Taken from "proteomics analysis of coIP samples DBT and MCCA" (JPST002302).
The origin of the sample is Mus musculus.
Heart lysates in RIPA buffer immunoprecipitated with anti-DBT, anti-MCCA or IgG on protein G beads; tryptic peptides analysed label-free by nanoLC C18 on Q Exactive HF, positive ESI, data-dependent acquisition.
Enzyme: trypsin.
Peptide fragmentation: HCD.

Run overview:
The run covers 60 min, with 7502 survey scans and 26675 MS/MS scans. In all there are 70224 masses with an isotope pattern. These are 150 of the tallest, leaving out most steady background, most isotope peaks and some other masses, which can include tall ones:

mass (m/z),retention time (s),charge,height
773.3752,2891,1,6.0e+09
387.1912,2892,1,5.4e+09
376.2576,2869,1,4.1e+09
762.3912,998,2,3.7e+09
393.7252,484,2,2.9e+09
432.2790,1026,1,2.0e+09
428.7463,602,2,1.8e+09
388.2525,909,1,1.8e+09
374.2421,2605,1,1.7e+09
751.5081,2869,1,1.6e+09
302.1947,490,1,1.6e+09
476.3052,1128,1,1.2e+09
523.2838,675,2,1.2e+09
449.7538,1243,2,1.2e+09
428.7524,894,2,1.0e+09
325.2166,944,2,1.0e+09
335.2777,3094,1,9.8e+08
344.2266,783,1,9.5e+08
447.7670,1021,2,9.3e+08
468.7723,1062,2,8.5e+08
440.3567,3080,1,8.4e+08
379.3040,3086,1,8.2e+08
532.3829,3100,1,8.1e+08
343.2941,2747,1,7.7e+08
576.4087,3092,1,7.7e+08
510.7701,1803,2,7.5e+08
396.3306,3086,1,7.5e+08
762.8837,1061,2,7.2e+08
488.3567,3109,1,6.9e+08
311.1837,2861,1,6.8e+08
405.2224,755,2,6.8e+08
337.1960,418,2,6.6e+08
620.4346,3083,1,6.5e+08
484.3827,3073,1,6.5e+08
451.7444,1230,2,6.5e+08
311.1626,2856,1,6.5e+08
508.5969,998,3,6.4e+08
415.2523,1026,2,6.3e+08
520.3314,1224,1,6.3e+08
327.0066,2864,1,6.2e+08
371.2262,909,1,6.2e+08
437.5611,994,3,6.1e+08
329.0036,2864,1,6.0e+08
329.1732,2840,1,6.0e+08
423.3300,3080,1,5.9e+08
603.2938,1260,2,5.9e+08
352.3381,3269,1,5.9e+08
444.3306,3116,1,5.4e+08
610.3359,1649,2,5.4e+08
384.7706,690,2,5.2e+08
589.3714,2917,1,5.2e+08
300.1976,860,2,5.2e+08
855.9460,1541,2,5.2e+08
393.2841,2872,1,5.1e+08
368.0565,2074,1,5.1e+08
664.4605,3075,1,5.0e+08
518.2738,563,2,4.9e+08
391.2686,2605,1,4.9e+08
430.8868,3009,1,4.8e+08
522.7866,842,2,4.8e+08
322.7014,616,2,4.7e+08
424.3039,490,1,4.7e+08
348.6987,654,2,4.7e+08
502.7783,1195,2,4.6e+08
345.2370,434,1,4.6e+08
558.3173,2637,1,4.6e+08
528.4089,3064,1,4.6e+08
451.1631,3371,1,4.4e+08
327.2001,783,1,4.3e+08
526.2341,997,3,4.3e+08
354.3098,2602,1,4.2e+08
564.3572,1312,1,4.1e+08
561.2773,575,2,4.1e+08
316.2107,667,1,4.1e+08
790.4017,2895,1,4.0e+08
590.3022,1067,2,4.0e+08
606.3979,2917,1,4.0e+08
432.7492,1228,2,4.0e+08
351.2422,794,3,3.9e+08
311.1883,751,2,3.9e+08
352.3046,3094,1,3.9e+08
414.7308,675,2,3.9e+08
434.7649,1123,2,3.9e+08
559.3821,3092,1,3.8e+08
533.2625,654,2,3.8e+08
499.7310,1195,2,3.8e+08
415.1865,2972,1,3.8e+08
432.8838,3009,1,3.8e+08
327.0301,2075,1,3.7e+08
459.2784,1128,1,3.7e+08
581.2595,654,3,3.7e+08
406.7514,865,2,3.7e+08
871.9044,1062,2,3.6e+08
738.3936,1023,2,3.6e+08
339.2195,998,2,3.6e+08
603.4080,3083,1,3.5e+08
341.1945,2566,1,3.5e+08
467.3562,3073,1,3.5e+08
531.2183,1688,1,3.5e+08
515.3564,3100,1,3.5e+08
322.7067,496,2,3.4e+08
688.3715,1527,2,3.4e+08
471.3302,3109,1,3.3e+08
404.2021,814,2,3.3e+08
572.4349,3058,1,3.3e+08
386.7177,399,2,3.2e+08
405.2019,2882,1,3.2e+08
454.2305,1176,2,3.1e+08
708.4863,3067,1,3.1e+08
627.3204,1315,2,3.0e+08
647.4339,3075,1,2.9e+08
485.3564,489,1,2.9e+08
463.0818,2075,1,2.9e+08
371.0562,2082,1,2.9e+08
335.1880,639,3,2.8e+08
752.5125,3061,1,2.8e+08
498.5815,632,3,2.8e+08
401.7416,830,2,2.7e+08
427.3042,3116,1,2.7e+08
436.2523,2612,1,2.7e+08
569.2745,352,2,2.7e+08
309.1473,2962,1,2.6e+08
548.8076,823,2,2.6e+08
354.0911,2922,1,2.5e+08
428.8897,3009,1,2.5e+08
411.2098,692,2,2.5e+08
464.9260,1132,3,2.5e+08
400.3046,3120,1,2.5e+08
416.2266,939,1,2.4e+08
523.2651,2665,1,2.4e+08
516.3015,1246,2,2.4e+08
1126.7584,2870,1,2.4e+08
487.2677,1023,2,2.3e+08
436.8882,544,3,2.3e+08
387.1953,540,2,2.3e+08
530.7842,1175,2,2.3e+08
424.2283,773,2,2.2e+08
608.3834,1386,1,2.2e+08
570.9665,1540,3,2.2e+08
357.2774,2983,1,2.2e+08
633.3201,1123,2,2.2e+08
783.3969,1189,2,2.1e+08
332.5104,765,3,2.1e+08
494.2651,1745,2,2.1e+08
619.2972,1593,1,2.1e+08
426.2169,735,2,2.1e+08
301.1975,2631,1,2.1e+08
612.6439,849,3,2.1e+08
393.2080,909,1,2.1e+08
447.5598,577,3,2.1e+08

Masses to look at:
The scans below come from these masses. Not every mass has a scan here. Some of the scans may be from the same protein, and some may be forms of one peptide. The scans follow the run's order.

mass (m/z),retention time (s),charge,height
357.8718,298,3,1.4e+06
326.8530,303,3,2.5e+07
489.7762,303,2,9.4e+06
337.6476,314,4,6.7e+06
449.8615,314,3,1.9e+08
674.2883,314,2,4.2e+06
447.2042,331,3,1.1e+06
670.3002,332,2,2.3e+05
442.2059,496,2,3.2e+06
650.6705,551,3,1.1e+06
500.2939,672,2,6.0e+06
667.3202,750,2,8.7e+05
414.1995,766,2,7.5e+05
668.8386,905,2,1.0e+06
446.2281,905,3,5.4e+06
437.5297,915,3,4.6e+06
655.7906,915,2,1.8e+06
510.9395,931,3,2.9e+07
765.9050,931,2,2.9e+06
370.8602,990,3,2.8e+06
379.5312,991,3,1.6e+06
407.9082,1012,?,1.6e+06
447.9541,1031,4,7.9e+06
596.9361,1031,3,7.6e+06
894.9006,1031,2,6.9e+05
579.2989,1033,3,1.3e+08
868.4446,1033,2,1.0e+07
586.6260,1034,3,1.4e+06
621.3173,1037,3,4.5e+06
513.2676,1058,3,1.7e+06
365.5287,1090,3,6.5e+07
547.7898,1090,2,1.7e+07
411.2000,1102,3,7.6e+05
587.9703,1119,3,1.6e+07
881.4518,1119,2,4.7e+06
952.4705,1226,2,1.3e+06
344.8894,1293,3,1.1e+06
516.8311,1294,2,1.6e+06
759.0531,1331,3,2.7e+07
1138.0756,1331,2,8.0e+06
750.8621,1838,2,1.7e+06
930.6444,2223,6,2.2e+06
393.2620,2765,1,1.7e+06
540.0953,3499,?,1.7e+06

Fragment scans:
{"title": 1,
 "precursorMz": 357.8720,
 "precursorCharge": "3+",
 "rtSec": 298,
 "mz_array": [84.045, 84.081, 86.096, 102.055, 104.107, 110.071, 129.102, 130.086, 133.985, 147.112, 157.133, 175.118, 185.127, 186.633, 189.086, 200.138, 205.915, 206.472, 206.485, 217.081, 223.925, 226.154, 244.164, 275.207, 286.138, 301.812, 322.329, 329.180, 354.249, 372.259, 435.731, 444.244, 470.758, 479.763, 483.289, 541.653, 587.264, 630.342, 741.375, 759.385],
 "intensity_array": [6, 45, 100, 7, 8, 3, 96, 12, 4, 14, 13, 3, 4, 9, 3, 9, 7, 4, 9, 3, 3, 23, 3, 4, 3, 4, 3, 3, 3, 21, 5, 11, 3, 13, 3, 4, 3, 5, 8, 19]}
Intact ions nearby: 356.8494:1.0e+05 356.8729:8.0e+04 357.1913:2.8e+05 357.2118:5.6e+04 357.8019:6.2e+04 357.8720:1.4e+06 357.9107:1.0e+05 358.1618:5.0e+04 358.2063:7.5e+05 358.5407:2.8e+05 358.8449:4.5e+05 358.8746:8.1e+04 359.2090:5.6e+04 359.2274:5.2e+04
Peak labels: y1 (147.112) | y2 (275.207) | y3 (372.259) | y3(2+) (186.633) | y5 (630.342) | y6 (759.385) | y7(2+) (444.244) | y8(2+) (479.763) | b2 (185.127) | y1-18 (129.102) | y1-17 (130.086) | y3-18 (354.249) | y4-18 (483.289) | y6-18 (741.375) | y7-17(2+) (435.731) | y8-18(2+) (470.758) | a2 (157.133) | internal AK (200.138) | internal PK (226.154) | internal AKE (329.180) | Imm-E-18 (84.045) | Imm-K-17 (84.081) | Imm-L/I (86.096) | Imm-E (102.055)
Plausible peptides:
#1 LAKEEEPKK: 99%
From: MICOS complex subunit Mic27 (Apool, Q78IK4)

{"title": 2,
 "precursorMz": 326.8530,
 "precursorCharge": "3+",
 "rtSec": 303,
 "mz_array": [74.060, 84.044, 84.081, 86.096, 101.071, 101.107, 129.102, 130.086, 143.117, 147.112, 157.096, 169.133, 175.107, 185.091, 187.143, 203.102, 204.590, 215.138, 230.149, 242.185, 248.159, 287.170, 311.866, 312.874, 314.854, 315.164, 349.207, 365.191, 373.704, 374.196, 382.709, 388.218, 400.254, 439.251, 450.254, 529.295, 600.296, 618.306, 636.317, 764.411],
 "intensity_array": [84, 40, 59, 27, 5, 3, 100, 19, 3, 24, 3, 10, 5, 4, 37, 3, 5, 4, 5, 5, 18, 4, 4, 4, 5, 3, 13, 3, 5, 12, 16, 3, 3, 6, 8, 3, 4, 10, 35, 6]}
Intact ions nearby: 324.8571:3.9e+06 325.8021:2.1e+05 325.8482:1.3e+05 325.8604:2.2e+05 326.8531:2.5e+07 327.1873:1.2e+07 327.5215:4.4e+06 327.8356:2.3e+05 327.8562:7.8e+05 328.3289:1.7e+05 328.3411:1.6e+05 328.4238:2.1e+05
Peak labels: y1 (147.112) | y1(2+) (74.060) | y2 (248.159) | y3 (349.207) | y3(2+) (175.107) | y4 (450.254) | y6 (636.317) | y7 (764.411) | y7(2+) (382.709) | y8(2+) (439.251) | b2 (215.138) | b4 (400.254) | b5 (529.295) | y1-18 (129.102) | y1-17 (130.086) | y2-18 (230.149) | y6-18 (618.306) | y7-18(2+) (373.704) | y7-17(2+) (374.196) | a2 (187.143) | internal TT-18 (185.091) | internal TT (203.102) | internal LK (242.185) | internal KGE (315.164) | Imm-E-18 (84.044) | Imm-K-17 (84.081) | Imm-L/I (86.096) | Imm-K (101.107)
Plausible peptides:
#1 TLKGETTTK: 99%
From: Immunoglobulin G-binding protein G (spg, P06654, Streptococcus sp.), a common contaminant

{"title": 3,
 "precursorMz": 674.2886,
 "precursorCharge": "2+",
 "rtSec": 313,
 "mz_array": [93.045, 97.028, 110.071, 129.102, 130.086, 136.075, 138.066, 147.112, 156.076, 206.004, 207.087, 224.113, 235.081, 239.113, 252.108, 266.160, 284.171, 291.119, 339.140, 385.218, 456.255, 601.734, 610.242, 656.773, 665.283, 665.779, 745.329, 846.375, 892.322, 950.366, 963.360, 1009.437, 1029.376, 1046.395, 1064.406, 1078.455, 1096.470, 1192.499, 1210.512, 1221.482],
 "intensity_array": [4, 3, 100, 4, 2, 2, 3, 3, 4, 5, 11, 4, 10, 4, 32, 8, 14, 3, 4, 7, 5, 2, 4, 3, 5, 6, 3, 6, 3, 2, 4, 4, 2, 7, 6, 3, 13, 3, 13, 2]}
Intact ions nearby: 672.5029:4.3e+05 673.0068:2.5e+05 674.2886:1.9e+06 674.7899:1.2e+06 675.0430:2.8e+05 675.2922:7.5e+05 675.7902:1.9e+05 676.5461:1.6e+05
Peak labels: y1 (147.112) | y2 (284.171) | y3 (385.218) | y4 (456.255) | y6 (745.329) | y7 (846.375) | y8 (1009.437) | y9 (1096.470) | y10 (1210.512) | b2 (252.108) | b3 (339.140) | b7 (892.322) | b8 (963.360) | b9 (1064.406) | y1-18 (129.102) | y1-17 (130.086) | y2-18 (266.160) | y9-18 (1078.455) | y10-18 (1192.499) | b2-17 (235.081) | b9-18 (1046.395) | a2 (224.113) | prec-18(2+) (665.283) | prec-17(2+) (665.779) | internal TH (239.113) | Imm-H (110.071) | Imm-Y (136.075)
Plausible peptides:
#1 HNSYTC[Carbamidomethyl]EATHK: 99%
From: ENSMUSG00000076577 protein (Igkv8-30, Q52L64)

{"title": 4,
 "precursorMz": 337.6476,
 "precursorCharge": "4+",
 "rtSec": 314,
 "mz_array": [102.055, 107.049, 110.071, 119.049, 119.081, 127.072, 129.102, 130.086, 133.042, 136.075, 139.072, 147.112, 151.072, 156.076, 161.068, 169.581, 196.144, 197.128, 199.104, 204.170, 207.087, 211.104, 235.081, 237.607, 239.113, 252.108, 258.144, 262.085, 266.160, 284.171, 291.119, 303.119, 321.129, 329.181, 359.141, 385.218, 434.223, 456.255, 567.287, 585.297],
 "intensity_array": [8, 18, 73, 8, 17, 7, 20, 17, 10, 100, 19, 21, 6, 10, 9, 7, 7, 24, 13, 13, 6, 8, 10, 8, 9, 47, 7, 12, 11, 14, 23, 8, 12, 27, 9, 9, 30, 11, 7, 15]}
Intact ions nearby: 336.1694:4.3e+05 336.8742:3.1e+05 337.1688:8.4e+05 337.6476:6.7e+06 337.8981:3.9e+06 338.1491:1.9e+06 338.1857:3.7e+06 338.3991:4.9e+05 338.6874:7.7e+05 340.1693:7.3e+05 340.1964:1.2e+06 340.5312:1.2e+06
The same neutral mass as scan 3, in a different charge state and at about the same time. The peaks in common include that scan's b2, y1, y2, y3 and y4.
Peak labels: y1 (147.112) | y2 (284.171) | y3 (385.218) | y4 (456.255) | y5 (585.297) | b2 (252.108) | y1-18 (129.102) | y1-17 (130.086) | y2-18 (266.160) | y5-18 (567.287) | b2-17 (235.081) | b3-18 (321.129) | b3-18(2+) (161.068) | internal TH (239.113) | internal TC[Carbamidomethyl] (262.085) | Imm-E (102.055) | Imm-H (110.071) | Imm-C(cam) (133.042) | Imm-Y (136.075)
Plausible peptides:
#1 HNSYTC[Carbamidomethyl]EATHK: 99%
From: ENSMUSG00000076577 protein (Igkv8-30, Q52L64)

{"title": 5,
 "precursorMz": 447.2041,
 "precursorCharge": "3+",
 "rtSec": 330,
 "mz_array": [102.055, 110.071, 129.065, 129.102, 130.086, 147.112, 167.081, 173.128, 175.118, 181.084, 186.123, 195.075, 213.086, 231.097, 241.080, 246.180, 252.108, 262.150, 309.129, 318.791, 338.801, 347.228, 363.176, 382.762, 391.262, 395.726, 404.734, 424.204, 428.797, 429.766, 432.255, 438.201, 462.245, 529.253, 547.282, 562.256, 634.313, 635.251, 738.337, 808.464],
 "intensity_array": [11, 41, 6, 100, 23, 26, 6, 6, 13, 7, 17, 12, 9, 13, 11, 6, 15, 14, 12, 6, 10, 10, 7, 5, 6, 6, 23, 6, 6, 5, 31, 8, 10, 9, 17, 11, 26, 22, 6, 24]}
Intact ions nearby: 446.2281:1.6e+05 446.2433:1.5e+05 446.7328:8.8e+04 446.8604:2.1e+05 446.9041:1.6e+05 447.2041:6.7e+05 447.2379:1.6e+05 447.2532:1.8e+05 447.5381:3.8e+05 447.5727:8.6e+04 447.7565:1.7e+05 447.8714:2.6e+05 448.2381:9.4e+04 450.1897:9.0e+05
Peak labels: y1 (175.118) | y4 (432.255) | y5 (547.282) | y6 (634.313) | b2 (252.108) | b3 (309.129) | b6 (635.251) | Imm-H (110.071)
Plausible peptides:
#1 HNGPNDASDGTVR: 99%
From: Heterogeneous nuclear ribonucleoprotein H3 (Hnrnph3, D3Z3N4)

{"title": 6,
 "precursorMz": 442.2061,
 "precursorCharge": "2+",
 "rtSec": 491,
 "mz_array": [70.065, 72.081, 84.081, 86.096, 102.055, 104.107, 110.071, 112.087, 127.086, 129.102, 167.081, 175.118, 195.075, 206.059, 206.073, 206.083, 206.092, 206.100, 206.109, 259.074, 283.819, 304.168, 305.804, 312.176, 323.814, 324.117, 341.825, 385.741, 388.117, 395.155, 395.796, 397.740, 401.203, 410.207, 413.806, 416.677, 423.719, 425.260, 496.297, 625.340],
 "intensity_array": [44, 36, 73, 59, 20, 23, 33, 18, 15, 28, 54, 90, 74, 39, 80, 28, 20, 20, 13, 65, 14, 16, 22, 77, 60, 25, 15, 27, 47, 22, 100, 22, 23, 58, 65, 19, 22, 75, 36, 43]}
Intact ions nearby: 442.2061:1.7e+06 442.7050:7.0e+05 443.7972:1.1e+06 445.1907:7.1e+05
Peak labels: y1 (175.118) | y2 (312.176) | y3 (425.260) | y4 (496.297) | y5 (625.340) | b2 (259.074) | b3 (388.117) | y5-18(2+) (304.168) | b2-64 (195.075) | b3-64 (324.117) | b4-64 (395.155) | prec-64(2+) (410.207) | Imm-L/I (86.096) | Imm-E (102.055) | Imm-H (110.071) | Imm-R-17 (112.087)
Plausible peptides:
#1 [Gln->pyro-Glu]-QM[Oxidation]EALHR: 99%
From: Small ribosomal subunit protein uS2m (Mrps2, Q924T2)

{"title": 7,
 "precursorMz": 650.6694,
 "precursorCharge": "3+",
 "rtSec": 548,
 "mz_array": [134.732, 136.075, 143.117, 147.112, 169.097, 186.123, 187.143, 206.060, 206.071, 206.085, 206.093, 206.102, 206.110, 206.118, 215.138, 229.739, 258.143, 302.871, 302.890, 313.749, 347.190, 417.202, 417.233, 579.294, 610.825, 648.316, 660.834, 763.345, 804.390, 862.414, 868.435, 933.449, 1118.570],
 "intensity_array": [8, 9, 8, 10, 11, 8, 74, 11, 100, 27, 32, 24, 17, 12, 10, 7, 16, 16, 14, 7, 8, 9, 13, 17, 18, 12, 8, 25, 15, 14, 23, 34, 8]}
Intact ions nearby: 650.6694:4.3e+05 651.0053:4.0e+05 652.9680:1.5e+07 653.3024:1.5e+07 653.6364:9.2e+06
Compared with scan 2, the neutral mass is about 971.45 Da heavier. Shared peaks include that scan's b2 and y1. Moved by the same mass, divided by the ion's charge: scan 2's y3(2+) to 660.834 (y12(2+) here), y7(2+) to 868.435 (y16(2+) here).
Peak labels: y1 (147.112) | y3 (347.190) | y6 (648.316) | y7 (763.345) | y8 (862.414) | y9 (933.449) | y10 (1118.570) | y12(2+) (660.834) | y15(2+) (804.390) | y16(2+) (868.435) | y16(3+) (579.294) | b2 (215.138) | y2-18 (258.143) | a2 (187.143) | internal KG (186.123)
Plausible peptides:
#1 TLKGETTTK[Carbamidomethyl]AVDAETAEK: 90%
From: Immunoglobulin G-binding protein G (spg, P06654, Streptococcus sp.), a common contaminant

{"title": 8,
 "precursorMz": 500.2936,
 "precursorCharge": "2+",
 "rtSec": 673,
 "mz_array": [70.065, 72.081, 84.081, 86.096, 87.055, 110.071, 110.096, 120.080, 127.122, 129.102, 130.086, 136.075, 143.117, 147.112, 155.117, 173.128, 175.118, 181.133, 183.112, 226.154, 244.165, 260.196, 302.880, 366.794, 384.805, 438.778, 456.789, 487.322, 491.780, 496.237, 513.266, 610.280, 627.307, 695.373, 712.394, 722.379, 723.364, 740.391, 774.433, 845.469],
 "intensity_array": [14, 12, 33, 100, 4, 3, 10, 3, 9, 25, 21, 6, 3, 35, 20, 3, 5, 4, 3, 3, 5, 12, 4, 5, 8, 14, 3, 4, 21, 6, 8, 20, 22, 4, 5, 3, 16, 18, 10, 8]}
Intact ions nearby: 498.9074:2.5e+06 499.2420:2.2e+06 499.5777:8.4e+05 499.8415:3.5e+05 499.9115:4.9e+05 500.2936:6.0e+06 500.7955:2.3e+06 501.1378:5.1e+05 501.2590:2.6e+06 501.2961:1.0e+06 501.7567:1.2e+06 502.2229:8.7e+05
Peak labels: y1 (147.112) | y2 (260.196) | y4 (487.322) | y4(2+) (244.165) | y7 (774.433) | y8 (845.469) | b1 (155.117) | b2 (226.154) | b5 (513.266) | b6 (627.307) | b7 (740.391) | y1-18 (129.102) | y1-17 (130.086) | b5-17 (496.237) | b6-17 (610.280) | b7-18 (722.379) | b7-17 (723.364) | a1 (127.122) | a7 (712.394) | prec-17(2+) (491.780) | Imm-K-17 (84.081) | Imm-L/I (86.096) | Imm-N (87.055)
Plausible peptides:
#1 [Delta:H(2)C(2)]-KATADNLIK: 90%
From: Enoyl-CoA delta isomerase 1, mitochondrial (Eci1, P42125)

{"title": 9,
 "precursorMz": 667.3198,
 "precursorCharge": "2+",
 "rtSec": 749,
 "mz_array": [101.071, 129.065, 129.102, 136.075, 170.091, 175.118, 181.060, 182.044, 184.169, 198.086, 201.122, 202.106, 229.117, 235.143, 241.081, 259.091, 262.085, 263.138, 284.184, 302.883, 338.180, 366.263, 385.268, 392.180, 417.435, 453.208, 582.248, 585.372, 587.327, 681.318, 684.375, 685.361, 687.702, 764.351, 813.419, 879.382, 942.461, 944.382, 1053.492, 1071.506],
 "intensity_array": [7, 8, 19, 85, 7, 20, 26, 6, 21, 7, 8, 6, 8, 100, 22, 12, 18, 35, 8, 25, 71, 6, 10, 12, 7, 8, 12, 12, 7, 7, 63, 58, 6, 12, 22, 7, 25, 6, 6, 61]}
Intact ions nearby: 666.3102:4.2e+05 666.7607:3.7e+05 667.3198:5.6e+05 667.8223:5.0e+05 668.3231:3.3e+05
Peak labels: y1 (175.118) | y5 (587.327) | y6 (684.375) | y7 (813.419) | y8 (942.461) | y9 (1071.506) | b2 (263.138) | b3 (392.180) | y9-18 (1053.492) | a2 (235.143) | internal VE-28 (201.122) | internal VE (229.117) | internal EE-18 (241.081) | internal EE (259.091) | Imm-Q (101.071) | Imm-Y (136.075)
Plausible peptides:
#1 YVEEQ[Deamidated]PGNLQR: 85%
#2 YVEEQPGNLQ[Deamidated]R: 5%
The site of the modification is ambiguous.
From: MICOS complex subunit Mic27 (Apool, Q78IK4)

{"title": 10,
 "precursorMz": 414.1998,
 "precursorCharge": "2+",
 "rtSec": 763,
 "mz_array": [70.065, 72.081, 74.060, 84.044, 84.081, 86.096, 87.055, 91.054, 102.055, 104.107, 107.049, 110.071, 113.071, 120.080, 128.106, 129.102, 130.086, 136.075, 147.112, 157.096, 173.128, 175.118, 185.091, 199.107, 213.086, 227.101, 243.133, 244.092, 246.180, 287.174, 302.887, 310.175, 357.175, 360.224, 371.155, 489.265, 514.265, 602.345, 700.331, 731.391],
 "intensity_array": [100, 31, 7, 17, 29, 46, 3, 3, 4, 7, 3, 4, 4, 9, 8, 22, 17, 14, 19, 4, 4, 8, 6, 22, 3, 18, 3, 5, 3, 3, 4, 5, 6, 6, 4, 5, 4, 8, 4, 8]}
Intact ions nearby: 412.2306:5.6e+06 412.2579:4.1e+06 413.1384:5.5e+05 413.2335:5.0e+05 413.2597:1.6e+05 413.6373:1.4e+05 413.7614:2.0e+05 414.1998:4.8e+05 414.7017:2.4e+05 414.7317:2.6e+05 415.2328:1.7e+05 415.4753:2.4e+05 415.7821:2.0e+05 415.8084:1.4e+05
Peak labels: y1 (147.112) | y2 (310.175) | y4 (514.265) | y6 (700.331) | b2 (185.091) | b4 (371.155) | y1-18 (129.102) | y1-17 (130.086) | a2 (157.096) | Imm-T (74.060) | Imm-E-18 (84.044) | Imm-K-17 (84.081) | Imm-E (102.055) | Imm-F (120.080) | Imm-Y (136.075)
Plausible peptides:
#1 [Delta:H(2)C(2)]-TGEGFYK: 90%
From: Hydroxyacyl-coenzyme A dehydrogenase, mitochondrial (Hadh, Q61425)

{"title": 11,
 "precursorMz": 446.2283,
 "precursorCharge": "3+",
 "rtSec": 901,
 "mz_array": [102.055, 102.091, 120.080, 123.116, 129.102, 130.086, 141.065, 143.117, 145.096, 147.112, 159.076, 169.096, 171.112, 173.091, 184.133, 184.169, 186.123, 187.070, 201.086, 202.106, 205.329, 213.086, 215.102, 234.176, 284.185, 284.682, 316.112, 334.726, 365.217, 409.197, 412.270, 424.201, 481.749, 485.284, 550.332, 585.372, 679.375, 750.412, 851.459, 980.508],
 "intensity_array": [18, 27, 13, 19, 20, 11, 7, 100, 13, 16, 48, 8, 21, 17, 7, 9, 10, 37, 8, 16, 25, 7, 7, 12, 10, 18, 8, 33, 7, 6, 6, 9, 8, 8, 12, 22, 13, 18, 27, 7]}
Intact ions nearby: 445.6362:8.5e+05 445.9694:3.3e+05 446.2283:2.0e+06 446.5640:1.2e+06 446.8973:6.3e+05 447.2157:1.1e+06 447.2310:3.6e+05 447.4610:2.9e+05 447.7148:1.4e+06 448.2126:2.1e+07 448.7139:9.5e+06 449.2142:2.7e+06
Peak labels: y1 (147.112) | y3 (365.217) | y4 (550.332) | y5 (679.375) | y6 (750.412) | y7 (851.459) | y8 (980.508) | b2 (171.112) | y1-18 (129.102) | y1-17 (130.086) | y8-18(2+) (481.749) | a2 (143.117) | internal DAE (316.112) | Imm-E (102.055) | Imm-F (120.080)
Plausible peptides:
#1 AVDAETAEK[Carbamidomethyl]AFK: 90%
From: Immunoglobulin G-binding protein G (spg, P06654, Streptococcus sp.), a common contaminant

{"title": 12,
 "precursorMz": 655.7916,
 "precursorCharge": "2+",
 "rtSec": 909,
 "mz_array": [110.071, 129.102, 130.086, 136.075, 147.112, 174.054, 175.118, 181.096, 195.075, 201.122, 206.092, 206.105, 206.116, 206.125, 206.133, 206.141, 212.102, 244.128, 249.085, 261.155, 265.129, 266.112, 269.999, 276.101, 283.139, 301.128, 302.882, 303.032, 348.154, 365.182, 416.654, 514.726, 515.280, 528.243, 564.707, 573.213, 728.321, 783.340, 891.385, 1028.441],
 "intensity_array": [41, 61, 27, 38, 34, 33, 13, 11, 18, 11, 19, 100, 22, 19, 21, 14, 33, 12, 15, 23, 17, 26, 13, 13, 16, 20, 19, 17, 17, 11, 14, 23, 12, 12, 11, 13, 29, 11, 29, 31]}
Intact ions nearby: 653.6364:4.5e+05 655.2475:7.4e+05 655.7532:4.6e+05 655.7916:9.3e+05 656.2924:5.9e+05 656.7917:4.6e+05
Peak labels: y1 (147.112) | y2 (365.182) | y3 (528.243) | y5 (728.321) | y6 (891.385) | y7 (1028.441) | y7(2+) (514.726) | b2 (212.102) | b3 (283.139) | b7 (783.340) | y1-18 (129.102) | y1-17 (130.086) | y2-17 (348.154) | b2-17 (195.075) | b3-18 (265.129) | b3-17 (266.112) | internal HY (301.128) | Imm-H (110.071) | Imm-Y (136.075)
Plausible peptides:
#1 NPAHYAEYW[Dioxidation]K: 90%
From: Enoyl-CoA delta isomerase 1, mitochondrial (Eci1, P42125)

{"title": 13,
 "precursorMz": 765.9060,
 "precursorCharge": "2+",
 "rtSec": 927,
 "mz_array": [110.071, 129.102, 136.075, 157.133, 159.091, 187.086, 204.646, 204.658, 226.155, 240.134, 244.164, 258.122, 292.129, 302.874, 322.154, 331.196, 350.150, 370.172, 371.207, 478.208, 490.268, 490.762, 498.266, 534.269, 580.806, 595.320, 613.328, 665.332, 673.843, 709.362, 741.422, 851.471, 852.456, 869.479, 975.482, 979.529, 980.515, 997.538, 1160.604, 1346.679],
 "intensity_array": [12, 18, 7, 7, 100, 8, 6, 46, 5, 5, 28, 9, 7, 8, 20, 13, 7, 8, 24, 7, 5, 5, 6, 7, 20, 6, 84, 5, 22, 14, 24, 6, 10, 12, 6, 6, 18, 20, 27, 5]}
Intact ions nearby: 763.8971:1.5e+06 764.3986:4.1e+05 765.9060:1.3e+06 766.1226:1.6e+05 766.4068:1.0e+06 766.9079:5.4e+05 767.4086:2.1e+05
Peak labels: y2 (244.164) | y3 (331.196) | y6 (613.328) | y7 (741.422) | y8 (869.479) | y9 (997.538) | y10 (1160.604) | y10(2+) (580.806) | y11 (1346.679) | y11(2+) (673.843) | y12(2+) (709.362) | b3 (371.207) | b4 (534.269) | y1-18 (129.102) | y2-18 (226.155) | y5-18 (498.266) | y6-18 (595.320) | y8-18 (851.471) | y8-17 (852.456) | y9-18 (979.529) | y9-17 (980.515) | y9-18(2+) (490.268) | y9-17(2+) (490.762) | y11-17(2+) (665.332) | a2 (157.133) | internal AW (258.122) | internal YQ (292.129) | internal WY-28 (322.154) | internal WY (350.150) | internal PGQS (370.172) | internal WYQ (478.208) | Imm-Y (136.075) | Imm-W (159.091)
Plausible peptides:
#1 LAWYQQKPGQSPK: 99%
From: ENSMUSG00000076577 protein (Igkv8-30, Q52L64)

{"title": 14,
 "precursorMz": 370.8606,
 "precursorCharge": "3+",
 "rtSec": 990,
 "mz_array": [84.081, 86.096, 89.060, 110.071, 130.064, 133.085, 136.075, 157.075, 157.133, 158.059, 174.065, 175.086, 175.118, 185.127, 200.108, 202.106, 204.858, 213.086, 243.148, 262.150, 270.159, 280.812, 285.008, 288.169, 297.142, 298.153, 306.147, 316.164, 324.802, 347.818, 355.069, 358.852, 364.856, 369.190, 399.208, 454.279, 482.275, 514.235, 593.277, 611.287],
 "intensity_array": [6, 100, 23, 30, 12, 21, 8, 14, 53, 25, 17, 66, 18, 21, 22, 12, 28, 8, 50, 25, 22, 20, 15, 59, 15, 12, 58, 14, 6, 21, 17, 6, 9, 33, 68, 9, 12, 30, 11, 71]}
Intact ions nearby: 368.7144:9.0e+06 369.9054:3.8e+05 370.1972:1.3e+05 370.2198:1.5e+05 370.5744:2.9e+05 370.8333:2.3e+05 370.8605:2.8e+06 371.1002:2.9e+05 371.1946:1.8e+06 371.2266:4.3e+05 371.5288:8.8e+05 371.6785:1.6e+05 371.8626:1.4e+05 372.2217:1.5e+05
Peak labels: y1 (175.118) | y2 (262.150) | y3 (399.208) | y3(2+) (200.108) | y4 (514.235) | y5 (611.287) | y5(2+) (306.147) | b2 (316.164) | y5-18 (593.277) | y5-18(2+) (297.142) | b2-18 (298.153) | b3-18 (369.190) | b4-18 (482.275) | a1 (175.086) | a2 (288.169) | prec-18(3+) (364.856) | internal LA-28 (157.133) | internal LA (185.127) | internal PD (213.086) | Imm-L/I (86.096) | Imm-H (110.071)
Plausible peptides:
#1 W[Oxidation]LAIPDHSR: 75%
From: Enoyl-CoA delta isomerase 1, mitochondrial (Eci1, P42125), if the peptide is right

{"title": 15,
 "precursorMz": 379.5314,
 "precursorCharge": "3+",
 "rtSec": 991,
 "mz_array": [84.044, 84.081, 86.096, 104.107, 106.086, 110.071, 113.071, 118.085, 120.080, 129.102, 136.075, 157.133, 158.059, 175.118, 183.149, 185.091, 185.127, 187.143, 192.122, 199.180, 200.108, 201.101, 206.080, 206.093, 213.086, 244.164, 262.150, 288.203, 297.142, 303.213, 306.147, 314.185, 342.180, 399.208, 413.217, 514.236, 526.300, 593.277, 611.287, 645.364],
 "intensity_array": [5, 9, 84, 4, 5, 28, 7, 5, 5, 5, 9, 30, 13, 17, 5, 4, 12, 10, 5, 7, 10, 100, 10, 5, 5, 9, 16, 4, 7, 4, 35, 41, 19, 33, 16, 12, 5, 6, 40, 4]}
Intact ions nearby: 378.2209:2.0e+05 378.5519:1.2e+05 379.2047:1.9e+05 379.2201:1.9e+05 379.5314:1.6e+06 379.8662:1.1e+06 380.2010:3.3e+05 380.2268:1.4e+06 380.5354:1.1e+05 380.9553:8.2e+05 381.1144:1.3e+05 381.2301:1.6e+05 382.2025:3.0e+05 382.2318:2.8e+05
Peak labels: y1 (175.118) | y2 (262.150) | y3 (399.208) | y3(2+) (200.108) | y4 (514.236) | y5 (611.287) | y5(2+) (306.147) | b2 (342.180) | b3 (413.217) | b4 (526.300) | y5-18 (593.277) | y5-18(2+) (297.142) | a1 (201.101) | a2 (314.185) | internal LA-28 (157.133) | internal PD-28 (185.091) | internal LA (185.127) | internal PD (213.086) | Imm-L/I (86.096) | Imm-H (110.071)
Plausible peptides:
#1 [Acetyl]-WLAIPDHSR: 90%
From: Enoyl-CoA delta isomerase 1, mitochondrial (Eci1, P42125)

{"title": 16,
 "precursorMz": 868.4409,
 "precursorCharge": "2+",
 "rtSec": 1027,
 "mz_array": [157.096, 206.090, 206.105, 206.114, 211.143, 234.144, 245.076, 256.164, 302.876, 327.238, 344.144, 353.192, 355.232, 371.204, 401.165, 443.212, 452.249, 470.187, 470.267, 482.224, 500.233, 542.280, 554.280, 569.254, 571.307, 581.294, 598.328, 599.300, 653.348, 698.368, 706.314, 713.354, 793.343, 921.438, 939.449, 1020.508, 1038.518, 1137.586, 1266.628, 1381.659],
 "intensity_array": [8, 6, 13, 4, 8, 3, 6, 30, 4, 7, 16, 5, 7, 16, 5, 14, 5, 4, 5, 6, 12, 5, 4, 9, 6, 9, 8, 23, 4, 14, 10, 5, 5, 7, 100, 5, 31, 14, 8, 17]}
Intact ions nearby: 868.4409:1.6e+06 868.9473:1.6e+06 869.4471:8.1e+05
Peak labels: y2 (234.144) | y3 (371.204) | y5 (598.328) | y6 (713.354) | y8 (939.449) | y9 (1038.518) | y10 (1137.586) | y12 (1381.659) | b2 (157.096) | b3 (256.164) | b4 (355.232) | b6 (599.300) | b7 (698.368) | y3-18 (353.192) | y8-18 (921.438) | y9-18 (1020.508) | b5-18 (452.249) | b6-18 (581.294) | a4 (327.238) | a6 (571.307) | internal DE (245.076) | internal VDE (344.144) | internal VVDE (443.212) | internal PEDQ (470.187) | internal PEDQV (569.254) | internal PEDQVH (706.314)
Plausible peptides:
#1 VGVVDEVVPEDQVHSK: 99%
From: Enoyl-CoA delta isomerase 1, mitochondrial (Eci1, P42125)

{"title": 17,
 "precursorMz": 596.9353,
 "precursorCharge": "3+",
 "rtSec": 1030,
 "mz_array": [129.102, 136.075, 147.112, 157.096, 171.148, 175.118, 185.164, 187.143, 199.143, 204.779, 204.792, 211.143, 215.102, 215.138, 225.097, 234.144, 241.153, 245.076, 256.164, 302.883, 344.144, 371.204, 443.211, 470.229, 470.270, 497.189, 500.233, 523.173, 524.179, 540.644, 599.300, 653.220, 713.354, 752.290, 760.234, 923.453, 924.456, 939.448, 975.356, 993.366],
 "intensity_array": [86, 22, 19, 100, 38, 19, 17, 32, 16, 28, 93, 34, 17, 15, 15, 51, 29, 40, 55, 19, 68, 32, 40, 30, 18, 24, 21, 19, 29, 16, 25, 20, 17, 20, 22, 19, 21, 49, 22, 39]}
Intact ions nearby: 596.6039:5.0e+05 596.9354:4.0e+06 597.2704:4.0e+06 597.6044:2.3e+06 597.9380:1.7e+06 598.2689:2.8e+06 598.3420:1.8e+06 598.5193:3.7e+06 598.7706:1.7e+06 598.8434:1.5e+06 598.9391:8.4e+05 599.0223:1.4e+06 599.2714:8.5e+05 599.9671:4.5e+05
Against scan 16, the neutral mass is about 52.92 Da heavier. The peaks in common include that scan's b2, b3, y2, y3, y6 and y8.
Peak labels: y1 (147.112) | y2 (234.144) | y3 (371.204) | y4 (470.270) | y6 (713.354) | y8 (939.448) | y8(2+) (470.229) | b2 (157.096) | b3 (256.164) | b5 (523.173) | a2 (129.102)
Plausible peptides:
#1 VGVVDEVVPEDQVHSK and an iron(III) ion in place of three protons (+52.911 Da), position not fixed by the fragments: 90%
From: Enoyl-CoA delta isomerase 1, mitochondrial (Eci1, P42125)

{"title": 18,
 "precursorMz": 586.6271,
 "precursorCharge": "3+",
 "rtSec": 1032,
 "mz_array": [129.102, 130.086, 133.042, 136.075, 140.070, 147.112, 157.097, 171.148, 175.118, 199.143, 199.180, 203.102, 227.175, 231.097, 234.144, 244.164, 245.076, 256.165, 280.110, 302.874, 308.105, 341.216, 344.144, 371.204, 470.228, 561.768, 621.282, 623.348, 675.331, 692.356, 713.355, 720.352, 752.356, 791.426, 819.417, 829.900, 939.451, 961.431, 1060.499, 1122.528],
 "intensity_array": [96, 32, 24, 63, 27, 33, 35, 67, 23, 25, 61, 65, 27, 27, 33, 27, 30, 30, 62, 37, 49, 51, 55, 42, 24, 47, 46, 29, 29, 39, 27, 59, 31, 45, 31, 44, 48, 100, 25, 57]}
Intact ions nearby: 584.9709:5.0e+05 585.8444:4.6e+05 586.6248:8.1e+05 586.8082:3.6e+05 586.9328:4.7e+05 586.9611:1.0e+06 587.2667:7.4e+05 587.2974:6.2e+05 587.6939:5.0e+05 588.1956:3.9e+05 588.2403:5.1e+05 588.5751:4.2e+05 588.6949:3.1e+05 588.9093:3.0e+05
Peak labels: no assignments
Plausible peptides: none found

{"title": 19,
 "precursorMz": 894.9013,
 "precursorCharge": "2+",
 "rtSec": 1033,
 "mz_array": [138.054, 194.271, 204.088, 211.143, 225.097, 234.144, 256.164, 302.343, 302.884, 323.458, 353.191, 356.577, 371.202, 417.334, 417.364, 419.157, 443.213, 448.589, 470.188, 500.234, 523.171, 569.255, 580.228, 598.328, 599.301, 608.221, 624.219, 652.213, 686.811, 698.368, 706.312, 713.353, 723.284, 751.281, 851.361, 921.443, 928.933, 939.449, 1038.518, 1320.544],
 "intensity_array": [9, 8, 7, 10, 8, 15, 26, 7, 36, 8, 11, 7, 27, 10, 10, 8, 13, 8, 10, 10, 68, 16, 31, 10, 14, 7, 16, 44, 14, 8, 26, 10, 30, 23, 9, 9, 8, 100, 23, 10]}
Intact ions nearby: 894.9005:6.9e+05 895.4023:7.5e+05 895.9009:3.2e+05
Same neutral mass as scan 17, in a different charge state and at about the same time. Recurring here: that scan's b3, b5, y2, y3, y6 and y8.
Peak labels: y2 (234.144) | y3 (371.202) | y5 (598.328) | y6 (713.353) | y8 (939.449) | y9 (1038.518) | b3 (256.164) | b5 (523.171) | b6 (652.213) | b7 (751.281) | y3-18 (353.191) | y8-18 (921.443) | a6 (624.219) | a7 (723.284) | internal HS (225.097) | internal PEDQ (470.188) | internal PEDQV (569.255) | internal PEDQVH (706.312)
Plausible peptides:
#1 VGVVDEVVPEDQVHSK and an iron(III) ion in place of three protons (+52.911 Da), position not fixed by the fragments: 90%
From: Enoyl-CoA delta isomerase 1, mitochondrial (Eci1, P42125)

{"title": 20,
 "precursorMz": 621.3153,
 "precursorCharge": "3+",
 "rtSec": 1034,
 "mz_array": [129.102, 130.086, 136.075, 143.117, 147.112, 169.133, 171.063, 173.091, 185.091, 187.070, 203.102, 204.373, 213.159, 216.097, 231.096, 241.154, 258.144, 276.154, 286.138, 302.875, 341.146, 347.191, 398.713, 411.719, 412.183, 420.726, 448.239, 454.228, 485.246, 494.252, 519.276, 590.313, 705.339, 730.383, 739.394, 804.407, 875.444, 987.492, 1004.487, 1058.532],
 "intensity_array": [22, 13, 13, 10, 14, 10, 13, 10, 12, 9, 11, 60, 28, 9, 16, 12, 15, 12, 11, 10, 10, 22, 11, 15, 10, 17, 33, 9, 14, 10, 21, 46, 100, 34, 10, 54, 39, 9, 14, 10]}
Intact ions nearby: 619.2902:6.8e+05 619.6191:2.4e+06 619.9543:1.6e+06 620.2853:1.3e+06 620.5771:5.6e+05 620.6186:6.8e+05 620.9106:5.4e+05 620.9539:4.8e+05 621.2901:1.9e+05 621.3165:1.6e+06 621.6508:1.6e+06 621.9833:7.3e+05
Peak labels: y1 (147.112) | y2 (276.154) | y3 (347.191) | y4 (448.239) | y5 (519.276) | y6 (590.313) | y7 (705.339) | y8 (804.407) | y9 (875.444) | y10 (1004.487) | b2 (241.154) | b9 (987.492) | b9(2+) (494.252) | b10 (1058.532) | y1-18 (129.102) | y1-17 (130.086) | y2-18 (258.144) | b7-18 (739.394) | b8-18(2+) (420.726) | b9-18(2+) (485.246) | a2 (213.159) | internal AT (173.091) | internal TT-18 (185.091) | internal GE (187.070) | internal TT (203.102) | internal ET (231.096) | internal AVD (286.138)
Plausible peptides:
#1 [Delta:H(2)C(2)]-TLKGETTTEAVDAATAEK: 80%
From: Immunoglobulin G-binding protein G (spg, P06654, Streptococcus sp.), a common contaminant, if the peptide is right

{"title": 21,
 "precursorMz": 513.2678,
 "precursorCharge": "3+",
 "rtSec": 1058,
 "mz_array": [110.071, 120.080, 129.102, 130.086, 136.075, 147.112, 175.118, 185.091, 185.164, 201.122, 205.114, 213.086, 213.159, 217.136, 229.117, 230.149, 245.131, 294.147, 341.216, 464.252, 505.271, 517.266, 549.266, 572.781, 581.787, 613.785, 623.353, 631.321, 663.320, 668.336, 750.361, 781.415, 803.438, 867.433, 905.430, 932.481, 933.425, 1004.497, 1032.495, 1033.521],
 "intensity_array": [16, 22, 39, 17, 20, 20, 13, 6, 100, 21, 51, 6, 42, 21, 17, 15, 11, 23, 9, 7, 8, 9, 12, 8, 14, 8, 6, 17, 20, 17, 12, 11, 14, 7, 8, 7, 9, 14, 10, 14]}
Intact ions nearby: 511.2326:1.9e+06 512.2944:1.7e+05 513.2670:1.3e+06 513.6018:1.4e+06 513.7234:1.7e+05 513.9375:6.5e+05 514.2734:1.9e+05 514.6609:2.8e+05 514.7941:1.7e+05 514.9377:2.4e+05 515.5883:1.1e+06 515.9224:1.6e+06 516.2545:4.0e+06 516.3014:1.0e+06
Peak labels: y1 (147.112) | y2 (294.147) | y4 (464.252) | y11(2+) (549.266) | y12(2+) (613.785) | y13(2+) (663.320) | b2 (213.159) | b7 (750.361) | y1-18 (129.102) | y1-17 (130.086) | y2-64 (230.149) | y10-64 (932.481) | y11-64 (1033.521) | y11-64(2+) (517.266) | y12-64(2+) (581.787) | y13-64(2+) (631.321) | a2 (185.164)
Plausible peptides:
#1 VLVETEGPAGVAVM[Oxidation]K with a sodium ion in place of a proton (+21.982 Da) (unlocalised): 90%
From: Enoyl-CoA delta isomerase 1, mitochondrial (Eci1, P42125)

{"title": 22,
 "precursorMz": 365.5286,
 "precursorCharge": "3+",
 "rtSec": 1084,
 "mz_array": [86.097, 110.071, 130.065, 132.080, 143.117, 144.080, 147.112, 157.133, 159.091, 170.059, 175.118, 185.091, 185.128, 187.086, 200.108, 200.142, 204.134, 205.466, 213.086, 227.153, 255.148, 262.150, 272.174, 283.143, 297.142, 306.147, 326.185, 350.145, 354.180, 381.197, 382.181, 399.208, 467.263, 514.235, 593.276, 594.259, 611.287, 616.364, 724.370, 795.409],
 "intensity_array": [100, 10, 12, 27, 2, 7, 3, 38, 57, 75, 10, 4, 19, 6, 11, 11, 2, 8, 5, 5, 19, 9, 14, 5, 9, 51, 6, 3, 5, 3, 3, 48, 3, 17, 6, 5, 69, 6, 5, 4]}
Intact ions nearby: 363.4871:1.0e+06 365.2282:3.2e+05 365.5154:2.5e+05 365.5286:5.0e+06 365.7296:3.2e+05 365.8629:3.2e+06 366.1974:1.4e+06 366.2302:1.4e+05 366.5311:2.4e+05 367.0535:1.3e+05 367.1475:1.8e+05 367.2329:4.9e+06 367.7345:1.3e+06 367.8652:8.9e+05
Against scan 15, this peptide measures about 42.01 Da lighter. The peaks in common include that scan's y1, y2, y3, y3(2+), y4, y5 and y5(2+).
Peak labels: y1 (175.118) | y2 (262.150) | y3 (399.208) | y3(2+) (200.108) | y4 (514.235) | y5 (611.287) | y5(2+) (306.147) | y6 (724.370) | y7 (795.409) | y3-18 (381.197) | y3-17 (382.181) | y5-18 (593.276) | y5-17 (594.259) | y5-18(2+) (297.142) | y6-17(2+) (354.180) | a2 (272.174) | internal LA-28 (157.133) | internal PD-28 (185.091) | internal LA (185.128) | internal PD (213.086) | internal PDH (350.145) | Imm-L/I (86.097) | Imm-H (110.071) | Imm-W (159.091)
Plausible peptides:
#1 WLAIPDHSR: 99%
From: Enoyl-CoA delta isomerase 1, mitochondrial (Eci1, P42125)

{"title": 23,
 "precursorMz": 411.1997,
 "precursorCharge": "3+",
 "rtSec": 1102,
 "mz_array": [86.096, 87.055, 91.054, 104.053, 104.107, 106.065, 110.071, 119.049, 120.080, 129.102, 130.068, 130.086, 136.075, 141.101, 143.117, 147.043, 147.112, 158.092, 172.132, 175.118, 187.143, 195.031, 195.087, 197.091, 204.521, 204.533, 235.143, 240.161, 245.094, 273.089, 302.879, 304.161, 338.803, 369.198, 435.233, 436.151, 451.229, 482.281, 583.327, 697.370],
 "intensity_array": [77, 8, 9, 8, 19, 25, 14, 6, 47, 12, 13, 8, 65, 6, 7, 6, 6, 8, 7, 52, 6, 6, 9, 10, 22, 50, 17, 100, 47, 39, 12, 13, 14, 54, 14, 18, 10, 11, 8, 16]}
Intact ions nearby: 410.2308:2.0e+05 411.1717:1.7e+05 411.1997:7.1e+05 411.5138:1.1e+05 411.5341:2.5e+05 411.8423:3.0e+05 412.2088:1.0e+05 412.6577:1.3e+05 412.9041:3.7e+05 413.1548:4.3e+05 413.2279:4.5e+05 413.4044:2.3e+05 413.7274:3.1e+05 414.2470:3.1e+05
Peak labels: y1 (175.118) | y3 (369.198) | y4 (482.281) | y5 (583.327) | y6 (697.370) | b2 (273.089) | b3 (436.151) | y1-17 (158.092) | a2 (245.094) | internal GH (195.087) | Imm-L/I (86.096) | Imm-N (87.055) | Imm-M (104.053) | Imm-H (110.071) | Imm-Y (136.075)
Plausible peptides:
#1 [Delta:H(2)C(2)]-DMYVNTIGHR: 80%
From: Enoyl-CoA delta isomerase 1, mitochondrial (Eci1, P42125), if the peptide is right

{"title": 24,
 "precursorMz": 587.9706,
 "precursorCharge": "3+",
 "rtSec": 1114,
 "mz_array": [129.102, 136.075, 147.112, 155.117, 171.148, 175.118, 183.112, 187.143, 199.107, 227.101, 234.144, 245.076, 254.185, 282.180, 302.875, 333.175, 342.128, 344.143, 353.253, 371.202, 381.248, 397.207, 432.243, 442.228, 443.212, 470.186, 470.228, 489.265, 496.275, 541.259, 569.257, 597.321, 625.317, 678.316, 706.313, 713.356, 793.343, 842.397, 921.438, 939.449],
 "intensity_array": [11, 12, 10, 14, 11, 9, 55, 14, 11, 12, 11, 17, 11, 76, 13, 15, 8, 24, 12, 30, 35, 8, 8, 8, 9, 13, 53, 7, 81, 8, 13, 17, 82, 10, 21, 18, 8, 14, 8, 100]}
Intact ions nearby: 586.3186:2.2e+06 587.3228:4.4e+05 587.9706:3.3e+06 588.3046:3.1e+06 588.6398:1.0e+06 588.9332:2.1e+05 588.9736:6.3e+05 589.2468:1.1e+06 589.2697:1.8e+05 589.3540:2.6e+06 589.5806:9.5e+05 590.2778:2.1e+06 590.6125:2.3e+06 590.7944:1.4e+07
Against scan 16, the neutral mass is about 26.02 Da heavier. Recurring here: that scan's y2, y3, y6 and y8. Moved by the same mass: scan 16's b3 to 282.180, b4 to 381.248, b6 to 625.317.
Peak labels: y1 (147.112) | y2 (234.144) | y3 (371.202) | y6 (713.356) | y7 (842.397) | y8 (939.449) | y8(2+) (470.228) | b2 (183.112) | b3 (282.180) | b4 (381.248) | b5 (496.275) | b6 (625.317) | y1-18 (129.102) | y8-18 (921.438) | a2 (155.117) | a3 (254.185) | a4 (353.253) | a6 (597.321) | internal PE-28 (199.107) | internal PE (227.101) | internal DE (245.076) | internal PED (342.128) | internal VDE (344.143) | internal VVDE (443.212) | internal PEDQ (470.186) | internal PEDQV (569.257) | internal PEDQVH (706.313)
Plausible peptides:
#1 [Delta:H(2)C(2)]-VGVVDEVVPEDQVHSK: 90%
From: Enoyl-CoA delta isomerase 1, mitochondrial (Eci1, P42125)

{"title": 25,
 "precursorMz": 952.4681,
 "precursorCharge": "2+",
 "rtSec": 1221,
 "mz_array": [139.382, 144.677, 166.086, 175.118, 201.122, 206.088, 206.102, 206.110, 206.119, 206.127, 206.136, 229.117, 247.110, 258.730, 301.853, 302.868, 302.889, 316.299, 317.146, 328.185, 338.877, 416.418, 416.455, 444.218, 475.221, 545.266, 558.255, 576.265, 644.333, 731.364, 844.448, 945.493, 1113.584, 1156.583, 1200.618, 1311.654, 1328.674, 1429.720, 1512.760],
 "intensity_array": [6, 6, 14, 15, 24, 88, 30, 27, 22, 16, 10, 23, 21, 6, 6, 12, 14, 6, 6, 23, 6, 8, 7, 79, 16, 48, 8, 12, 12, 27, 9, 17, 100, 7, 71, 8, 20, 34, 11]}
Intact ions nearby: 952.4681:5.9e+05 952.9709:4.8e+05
Peak labels: y1 (175.118) | y4 (444.218) | y5 (545.266) | y6 (644.333) | y7 (731.364) | y8 (844.448) | y9 (945.493) | y11 (1113.584) | y12 (1200.618) | y13 (1328.674) | y14 (1429.720) | b2 (229.117) | b3 (328.185) | b4 (475.221) | b5 (576.265) | y13-17 (1311.654) | y15-64 (1512.760) | b5-18 (558.255) | a2 (201.122) | internal VM[Oxidation] (247.110) | internal TQS (317.146)
Plausible peptides:
#1 DIVM[Oxidation]TQSPATLSVTPGDR: 99%
From: B2 12-1 anti-human butyrylcholinesterase (BChE) light chain variable region (A0A0M4KPD8)

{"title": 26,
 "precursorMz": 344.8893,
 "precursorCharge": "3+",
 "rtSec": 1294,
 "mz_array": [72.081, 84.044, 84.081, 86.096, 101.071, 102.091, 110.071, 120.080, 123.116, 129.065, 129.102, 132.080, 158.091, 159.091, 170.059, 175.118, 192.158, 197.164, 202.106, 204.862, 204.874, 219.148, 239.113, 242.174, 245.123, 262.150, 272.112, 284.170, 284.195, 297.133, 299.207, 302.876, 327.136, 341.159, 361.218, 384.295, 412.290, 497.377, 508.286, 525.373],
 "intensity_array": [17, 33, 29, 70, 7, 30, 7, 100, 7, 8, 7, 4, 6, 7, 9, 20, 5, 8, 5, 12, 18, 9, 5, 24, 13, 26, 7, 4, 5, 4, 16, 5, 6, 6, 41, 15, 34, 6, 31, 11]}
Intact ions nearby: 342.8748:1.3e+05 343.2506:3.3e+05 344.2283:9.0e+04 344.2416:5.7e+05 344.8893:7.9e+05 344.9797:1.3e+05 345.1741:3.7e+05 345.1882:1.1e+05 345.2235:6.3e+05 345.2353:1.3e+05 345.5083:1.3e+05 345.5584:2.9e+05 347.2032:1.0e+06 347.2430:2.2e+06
Peak labels: y1 (175.118) | y2 (262.150) | y3 (361.218) | y4 (508.286) | b3 (299.207) | b4 (412.290) | b5 (525.373) | y1-17 (158.091) | y2-17 (245.123) | a4 (384.295) | a5 (497.377) | internal GII (284.195) | Imm-V (72.081) | Imm-K-17 (84.081) | Imm-L/I (86.096) | Imm-F (120.080)
Plausible peptides:
#1 KGIILFVSR: 99%
From: Small ribosomal subunit protein uS2m (Mrps2, Q924T2)

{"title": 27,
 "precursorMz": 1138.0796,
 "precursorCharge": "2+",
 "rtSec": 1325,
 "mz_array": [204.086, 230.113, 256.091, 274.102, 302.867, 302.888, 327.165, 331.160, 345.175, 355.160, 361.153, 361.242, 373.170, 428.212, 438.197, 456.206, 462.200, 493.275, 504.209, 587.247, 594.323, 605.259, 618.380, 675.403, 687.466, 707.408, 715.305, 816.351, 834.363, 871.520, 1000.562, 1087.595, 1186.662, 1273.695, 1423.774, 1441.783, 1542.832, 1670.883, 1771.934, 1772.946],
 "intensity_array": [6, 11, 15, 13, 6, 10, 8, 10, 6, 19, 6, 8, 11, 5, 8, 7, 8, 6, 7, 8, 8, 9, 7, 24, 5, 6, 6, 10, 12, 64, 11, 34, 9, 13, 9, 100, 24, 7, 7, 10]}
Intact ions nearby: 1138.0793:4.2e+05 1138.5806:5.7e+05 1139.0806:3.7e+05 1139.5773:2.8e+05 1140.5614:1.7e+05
Peak labels: y3 (361.242) | y6 (618.380) | y7 (675.403) | y9 (871.520) | y10 (1000.562) | y11 (1087.595) | y12 (1186.662) | y13 (1273.695) | y15 (1441.783) | y16 (1542.832) | y17 (1670.883) | y18 (1771.934) | b3 (274.102) | b4 (373.170) | b5 (504.209) | b6 (605.259) | b8 (834.363) | y15-18 (1423.774) | b3-18 (256.091) | b4-18 (355.160) | b6-18 (587.247) | b7-18 (715.305) | b8-18 (816.351) | a4 (345.175) | internal TQ (230.113) | internal QTP (327.165) | internal TQT (331.160) | internal MTQ (361.153) | internal TQTP (428.212) | internal MTQT (462.200) | y18 13C (1772.946)
Plausible peptides:
#1 ADSVMTQTPASVSEPVGGTVTIK: 75%

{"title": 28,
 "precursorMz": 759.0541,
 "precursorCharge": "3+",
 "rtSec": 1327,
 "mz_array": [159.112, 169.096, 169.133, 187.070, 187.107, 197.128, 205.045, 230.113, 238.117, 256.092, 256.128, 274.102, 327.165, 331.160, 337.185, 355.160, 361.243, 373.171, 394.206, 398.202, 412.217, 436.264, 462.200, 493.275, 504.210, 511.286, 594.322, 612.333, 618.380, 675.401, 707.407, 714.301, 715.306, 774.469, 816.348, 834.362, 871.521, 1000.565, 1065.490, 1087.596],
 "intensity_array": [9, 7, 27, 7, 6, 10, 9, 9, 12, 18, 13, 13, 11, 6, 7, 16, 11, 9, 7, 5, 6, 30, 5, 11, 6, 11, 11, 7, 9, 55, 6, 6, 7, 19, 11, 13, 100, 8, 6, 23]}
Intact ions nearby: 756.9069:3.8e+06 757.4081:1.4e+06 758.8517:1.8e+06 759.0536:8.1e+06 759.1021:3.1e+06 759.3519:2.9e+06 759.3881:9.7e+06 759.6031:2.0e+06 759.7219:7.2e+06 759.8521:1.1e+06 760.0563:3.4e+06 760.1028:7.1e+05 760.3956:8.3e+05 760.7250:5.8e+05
Peak labels: y3 (361.243) | y6 (618.380) | y7 (675.401) | y8 (774.469) | y9 (871.521) | y9(2+) (436.264) | y10 (1000.565) | y11 (1087.596) | b2 (187.070) | b3 (274.102) | b4 (373.171) | b5 (504.210) | b8 (834.362) | b3-18 (256.092) | b4-18 (355.160) | b7-18 (715.306) | b8-18 (816.348) | internal SV-28 (159.112) | internal PA (169.096) | internal PV-28 (169.133) | internal SV (187.107) | internal PV (197.128) | internal TQ (230.113) | internal PAS-18 (238.117) | internal PAS (256.128) | internal QTP (327.165) | internal TQT (331.160) | internal QTPA (398.202) | internal PVGGT (412.217) | internal MTQT (462.200) | internal PVGGTV (511.286)
Plausible peptides:
#1 ADSVMTQTPASVSEPVGGTVTIK: 75%

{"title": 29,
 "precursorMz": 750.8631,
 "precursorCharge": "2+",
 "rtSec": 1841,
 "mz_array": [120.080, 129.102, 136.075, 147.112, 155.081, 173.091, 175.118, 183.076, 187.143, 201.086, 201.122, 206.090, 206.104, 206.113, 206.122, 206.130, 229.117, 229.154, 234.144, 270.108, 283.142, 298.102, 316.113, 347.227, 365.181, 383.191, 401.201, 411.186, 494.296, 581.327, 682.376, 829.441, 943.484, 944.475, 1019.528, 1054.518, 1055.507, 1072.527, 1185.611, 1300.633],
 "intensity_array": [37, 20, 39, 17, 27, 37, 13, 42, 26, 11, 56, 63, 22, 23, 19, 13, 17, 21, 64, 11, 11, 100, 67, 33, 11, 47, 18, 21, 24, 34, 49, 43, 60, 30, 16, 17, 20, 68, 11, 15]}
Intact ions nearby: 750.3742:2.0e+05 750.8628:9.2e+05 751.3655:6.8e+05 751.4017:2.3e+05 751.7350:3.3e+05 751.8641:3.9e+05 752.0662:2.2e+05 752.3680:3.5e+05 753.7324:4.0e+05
Peak labels: y1 (147.112) | y2 (234.144) | y3 (347.227) | y4 (494.296) | y5 (581.327) | y6 (682.376) | y7 (829.441) | y8 (943.484) | y9 (1072.527) | y10 (1185.611) | y11 (1300.633) | b2 (201.086) | b3 (316.113) | y1-18 (129.102) | y9-18 (1054.518) | y9-17 (1055.507) | b2-18 (183.076) | b3-18 (298.102) | b4-18 (411.186) | a2 (173.091) | internal IS (201.122) | internal DI (229.117) | Imm-F (120.080)
Plausible peptides:
#1 EADIQ[Deamidated]NFTSFISK: 70%
#2 EADIQN[Deamidated]FTSFISK: 30%
The site of the modification is ambiguous.
From: Enoyl-CoA delta isomerase 1, mitochondrial (Eci1, P42125)

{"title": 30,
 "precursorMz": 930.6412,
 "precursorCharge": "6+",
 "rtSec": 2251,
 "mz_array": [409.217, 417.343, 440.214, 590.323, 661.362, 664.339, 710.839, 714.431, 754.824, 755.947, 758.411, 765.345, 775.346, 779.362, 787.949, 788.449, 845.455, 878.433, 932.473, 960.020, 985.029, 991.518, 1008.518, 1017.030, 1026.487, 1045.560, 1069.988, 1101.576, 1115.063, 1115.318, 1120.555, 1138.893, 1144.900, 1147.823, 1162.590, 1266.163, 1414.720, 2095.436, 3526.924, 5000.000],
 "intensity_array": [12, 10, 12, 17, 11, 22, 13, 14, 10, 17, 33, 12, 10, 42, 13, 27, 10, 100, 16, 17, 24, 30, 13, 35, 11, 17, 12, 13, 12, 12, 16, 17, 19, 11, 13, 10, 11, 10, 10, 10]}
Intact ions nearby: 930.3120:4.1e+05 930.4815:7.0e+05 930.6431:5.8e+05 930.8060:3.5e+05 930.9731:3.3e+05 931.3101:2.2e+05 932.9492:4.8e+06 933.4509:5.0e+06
Peak labels: no assignments
Plausible peptides: no confident match

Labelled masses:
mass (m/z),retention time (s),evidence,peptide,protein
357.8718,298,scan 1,LAKEEEPKK,Apool
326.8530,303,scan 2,TLKGETTTK,"spg of Streptococcus sp., a contaminant"
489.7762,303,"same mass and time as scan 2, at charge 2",TLKGETTTK,"spg of Streptococcus sp., a contaminant"
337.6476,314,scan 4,HNSYTC[Carbamidomethyl]EATHK,Igkv8-30
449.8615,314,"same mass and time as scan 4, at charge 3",HNSYTC[Carbamidomethyl]EATHK,Igkv8-30
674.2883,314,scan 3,HNSYTC[Carbamidomethyl]EATHK,Igkv8-30
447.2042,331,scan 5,HNGPNDASDGTVR,Hnrnph3
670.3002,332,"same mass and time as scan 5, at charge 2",HNGPNDASDGTVR,Hnrnph3
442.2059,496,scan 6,[Gln->pyro-Glu]-QM[Oxidation]EALHR,Mrps2
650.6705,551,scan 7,TLKGETTTK[Carbamidomethyl]AVDAETAEK,"spg of Streptococcus sp., a contaminant"
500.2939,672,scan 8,[Delta:H(2)C(2)]-KATADNLIK,Eci1
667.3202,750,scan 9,YVEEQ[Deamidated]PGNLQR (site uncertain),Apool
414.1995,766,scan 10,[Delta:H(2)C(2)]-TGEGFYK,Hadh
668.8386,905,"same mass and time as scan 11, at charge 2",AVDAETAEK[Carbamidomethyl]AFK,"spg of Streptococcus sp., a contaminant"
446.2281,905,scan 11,AVDAETAEK[Carbamidomethyl]AFK,"spg of Streptococcus sp., a contaminant"
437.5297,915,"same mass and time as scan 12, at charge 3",NPAHYAEYW[Dioxidation]K,Eci1
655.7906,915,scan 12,NPAHYAEYW[Dioxidation]K,Eci1
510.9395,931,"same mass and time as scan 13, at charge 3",LAWYQQKPGQSPK,Igkv8-30
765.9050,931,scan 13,LAWYQQKPGQSPK,Igkv8-30
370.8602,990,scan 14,W[Oxidation]LAIPDHSR (uncertain),"Eci1, if the peptide is right"
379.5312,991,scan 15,[Acetyl]-WLAIPDHSR,Eci1
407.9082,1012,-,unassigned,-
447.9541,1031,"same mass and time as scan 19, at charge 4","VGVVDEVVPEDQVHSK, carrying an iron(III) ion in place of three protons (+52.911 Da) at an undetermined site",Eci1
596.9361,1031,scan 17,"VGVVDEVVPEDQVHSK and an iron(III) ion in place of three protons (+52.911 Da), position not fixed by the fragments",Eci1
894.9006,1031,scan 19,"VGVVDEVVPEDQVHSK, carrying an iron(III) ion in place of three protons (+52.911 Da) at an undetermined site",Eci1
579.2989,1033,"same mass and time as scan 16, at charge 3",VGVVDEVVPEDQVHSK,Eci1
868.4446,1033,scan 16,VGVVDEVVPEDQVHSK,Eci1
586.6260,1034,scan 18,unassigned,-
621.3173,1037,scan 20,[Delta:H(2)C(2)]-TLKGETTTEAVDAATAEK (uncertain),"spg of Streptococcus sp., a contaminant, if the peptide is right"
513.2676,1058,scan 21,VLVETEGPAGVAVM[Oxidation]K with a sodium ion in place of a proton (+21.982 Da); the site is not settled,Eci1
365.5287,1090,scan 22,WLAIPDHSR,Eci1
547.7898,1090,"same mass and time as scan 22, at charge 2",WLAIPDHSR,Eci1
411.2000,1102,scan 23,[Delta:H(2)C(2)]-DMYVNTIGHR (uncertain),"Eci1, if the peptide is right"
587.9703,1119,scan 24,[Delta:H(2)C(2)]-VGVVDEVVPEDQVHSK,Eci1
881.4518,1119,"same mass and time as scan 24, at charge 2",[Delta:H(2)C(2)]-VGVVDEVVPEDQVHSK,Eci1
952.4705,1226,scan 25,DIVM[Oxidation]TQSPATLSVTPGDR,B2 12-1 anti-human butyrylcholinesterase (BChE) light chain variable region (A0A0M4KPD8)
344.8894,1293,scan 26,KGIILFVSR,Mrps2
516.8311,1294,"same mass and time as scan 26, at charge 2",KGIILFVSR,Mrps2
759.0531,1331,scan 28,ADSVMTQTPASVSEPVGGTVTIK (uncertain),-
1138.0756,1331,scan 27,ADSVMTQTPASVSEPVGGTVTIK (uncertain),-
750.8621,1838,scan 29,EADIQ[Deamidated]NFTSFISK (site uncertain),Eci1
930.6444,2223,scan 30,unassigned,-
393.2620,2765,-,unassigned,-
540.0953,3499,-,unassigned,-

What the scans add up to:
- Scans 1 and 9: 2 peptides of MICOS complex subunit Mic27 (Apool, Q78IK4). These scans cover residues 25-33 and 53-63 of its 265 residues.
- Scans 2, 7 and 11: 3 peptides of Immunoglobulin G-binding protein G (spg, P06654, Streptococcus sp.), a common contaminant. These scans cover residues 307-327 of its 448 residues. Scan 20 may belong here too.
- Scans 3, 4 and 13: 2 peptides of ENSMUSG00000076577 protein (Igkv8-30, Q52L64). These scans cover residues 59-71 and 215-225 of its 240 residues.
- Scans 6 and 26: 2 peptides of Small ribosomal subunit protein uS2m (Mrps2, Q924T2). These scans cover residues 136-144 and 263-269 of its 291 residues.
- Scans 8, 12, 15, 16, 17, 19, 21, 22, 24 and 29: 6 peptides of Enoyl-CoA delta isomerase 1, mitochondrial (Eci1, P42125). These scans cover residues 34-48, 104-113, 207-222, 230-238, 247-255 and 258-270 of its 289 residues. Scans 14 and 23 may belong here too.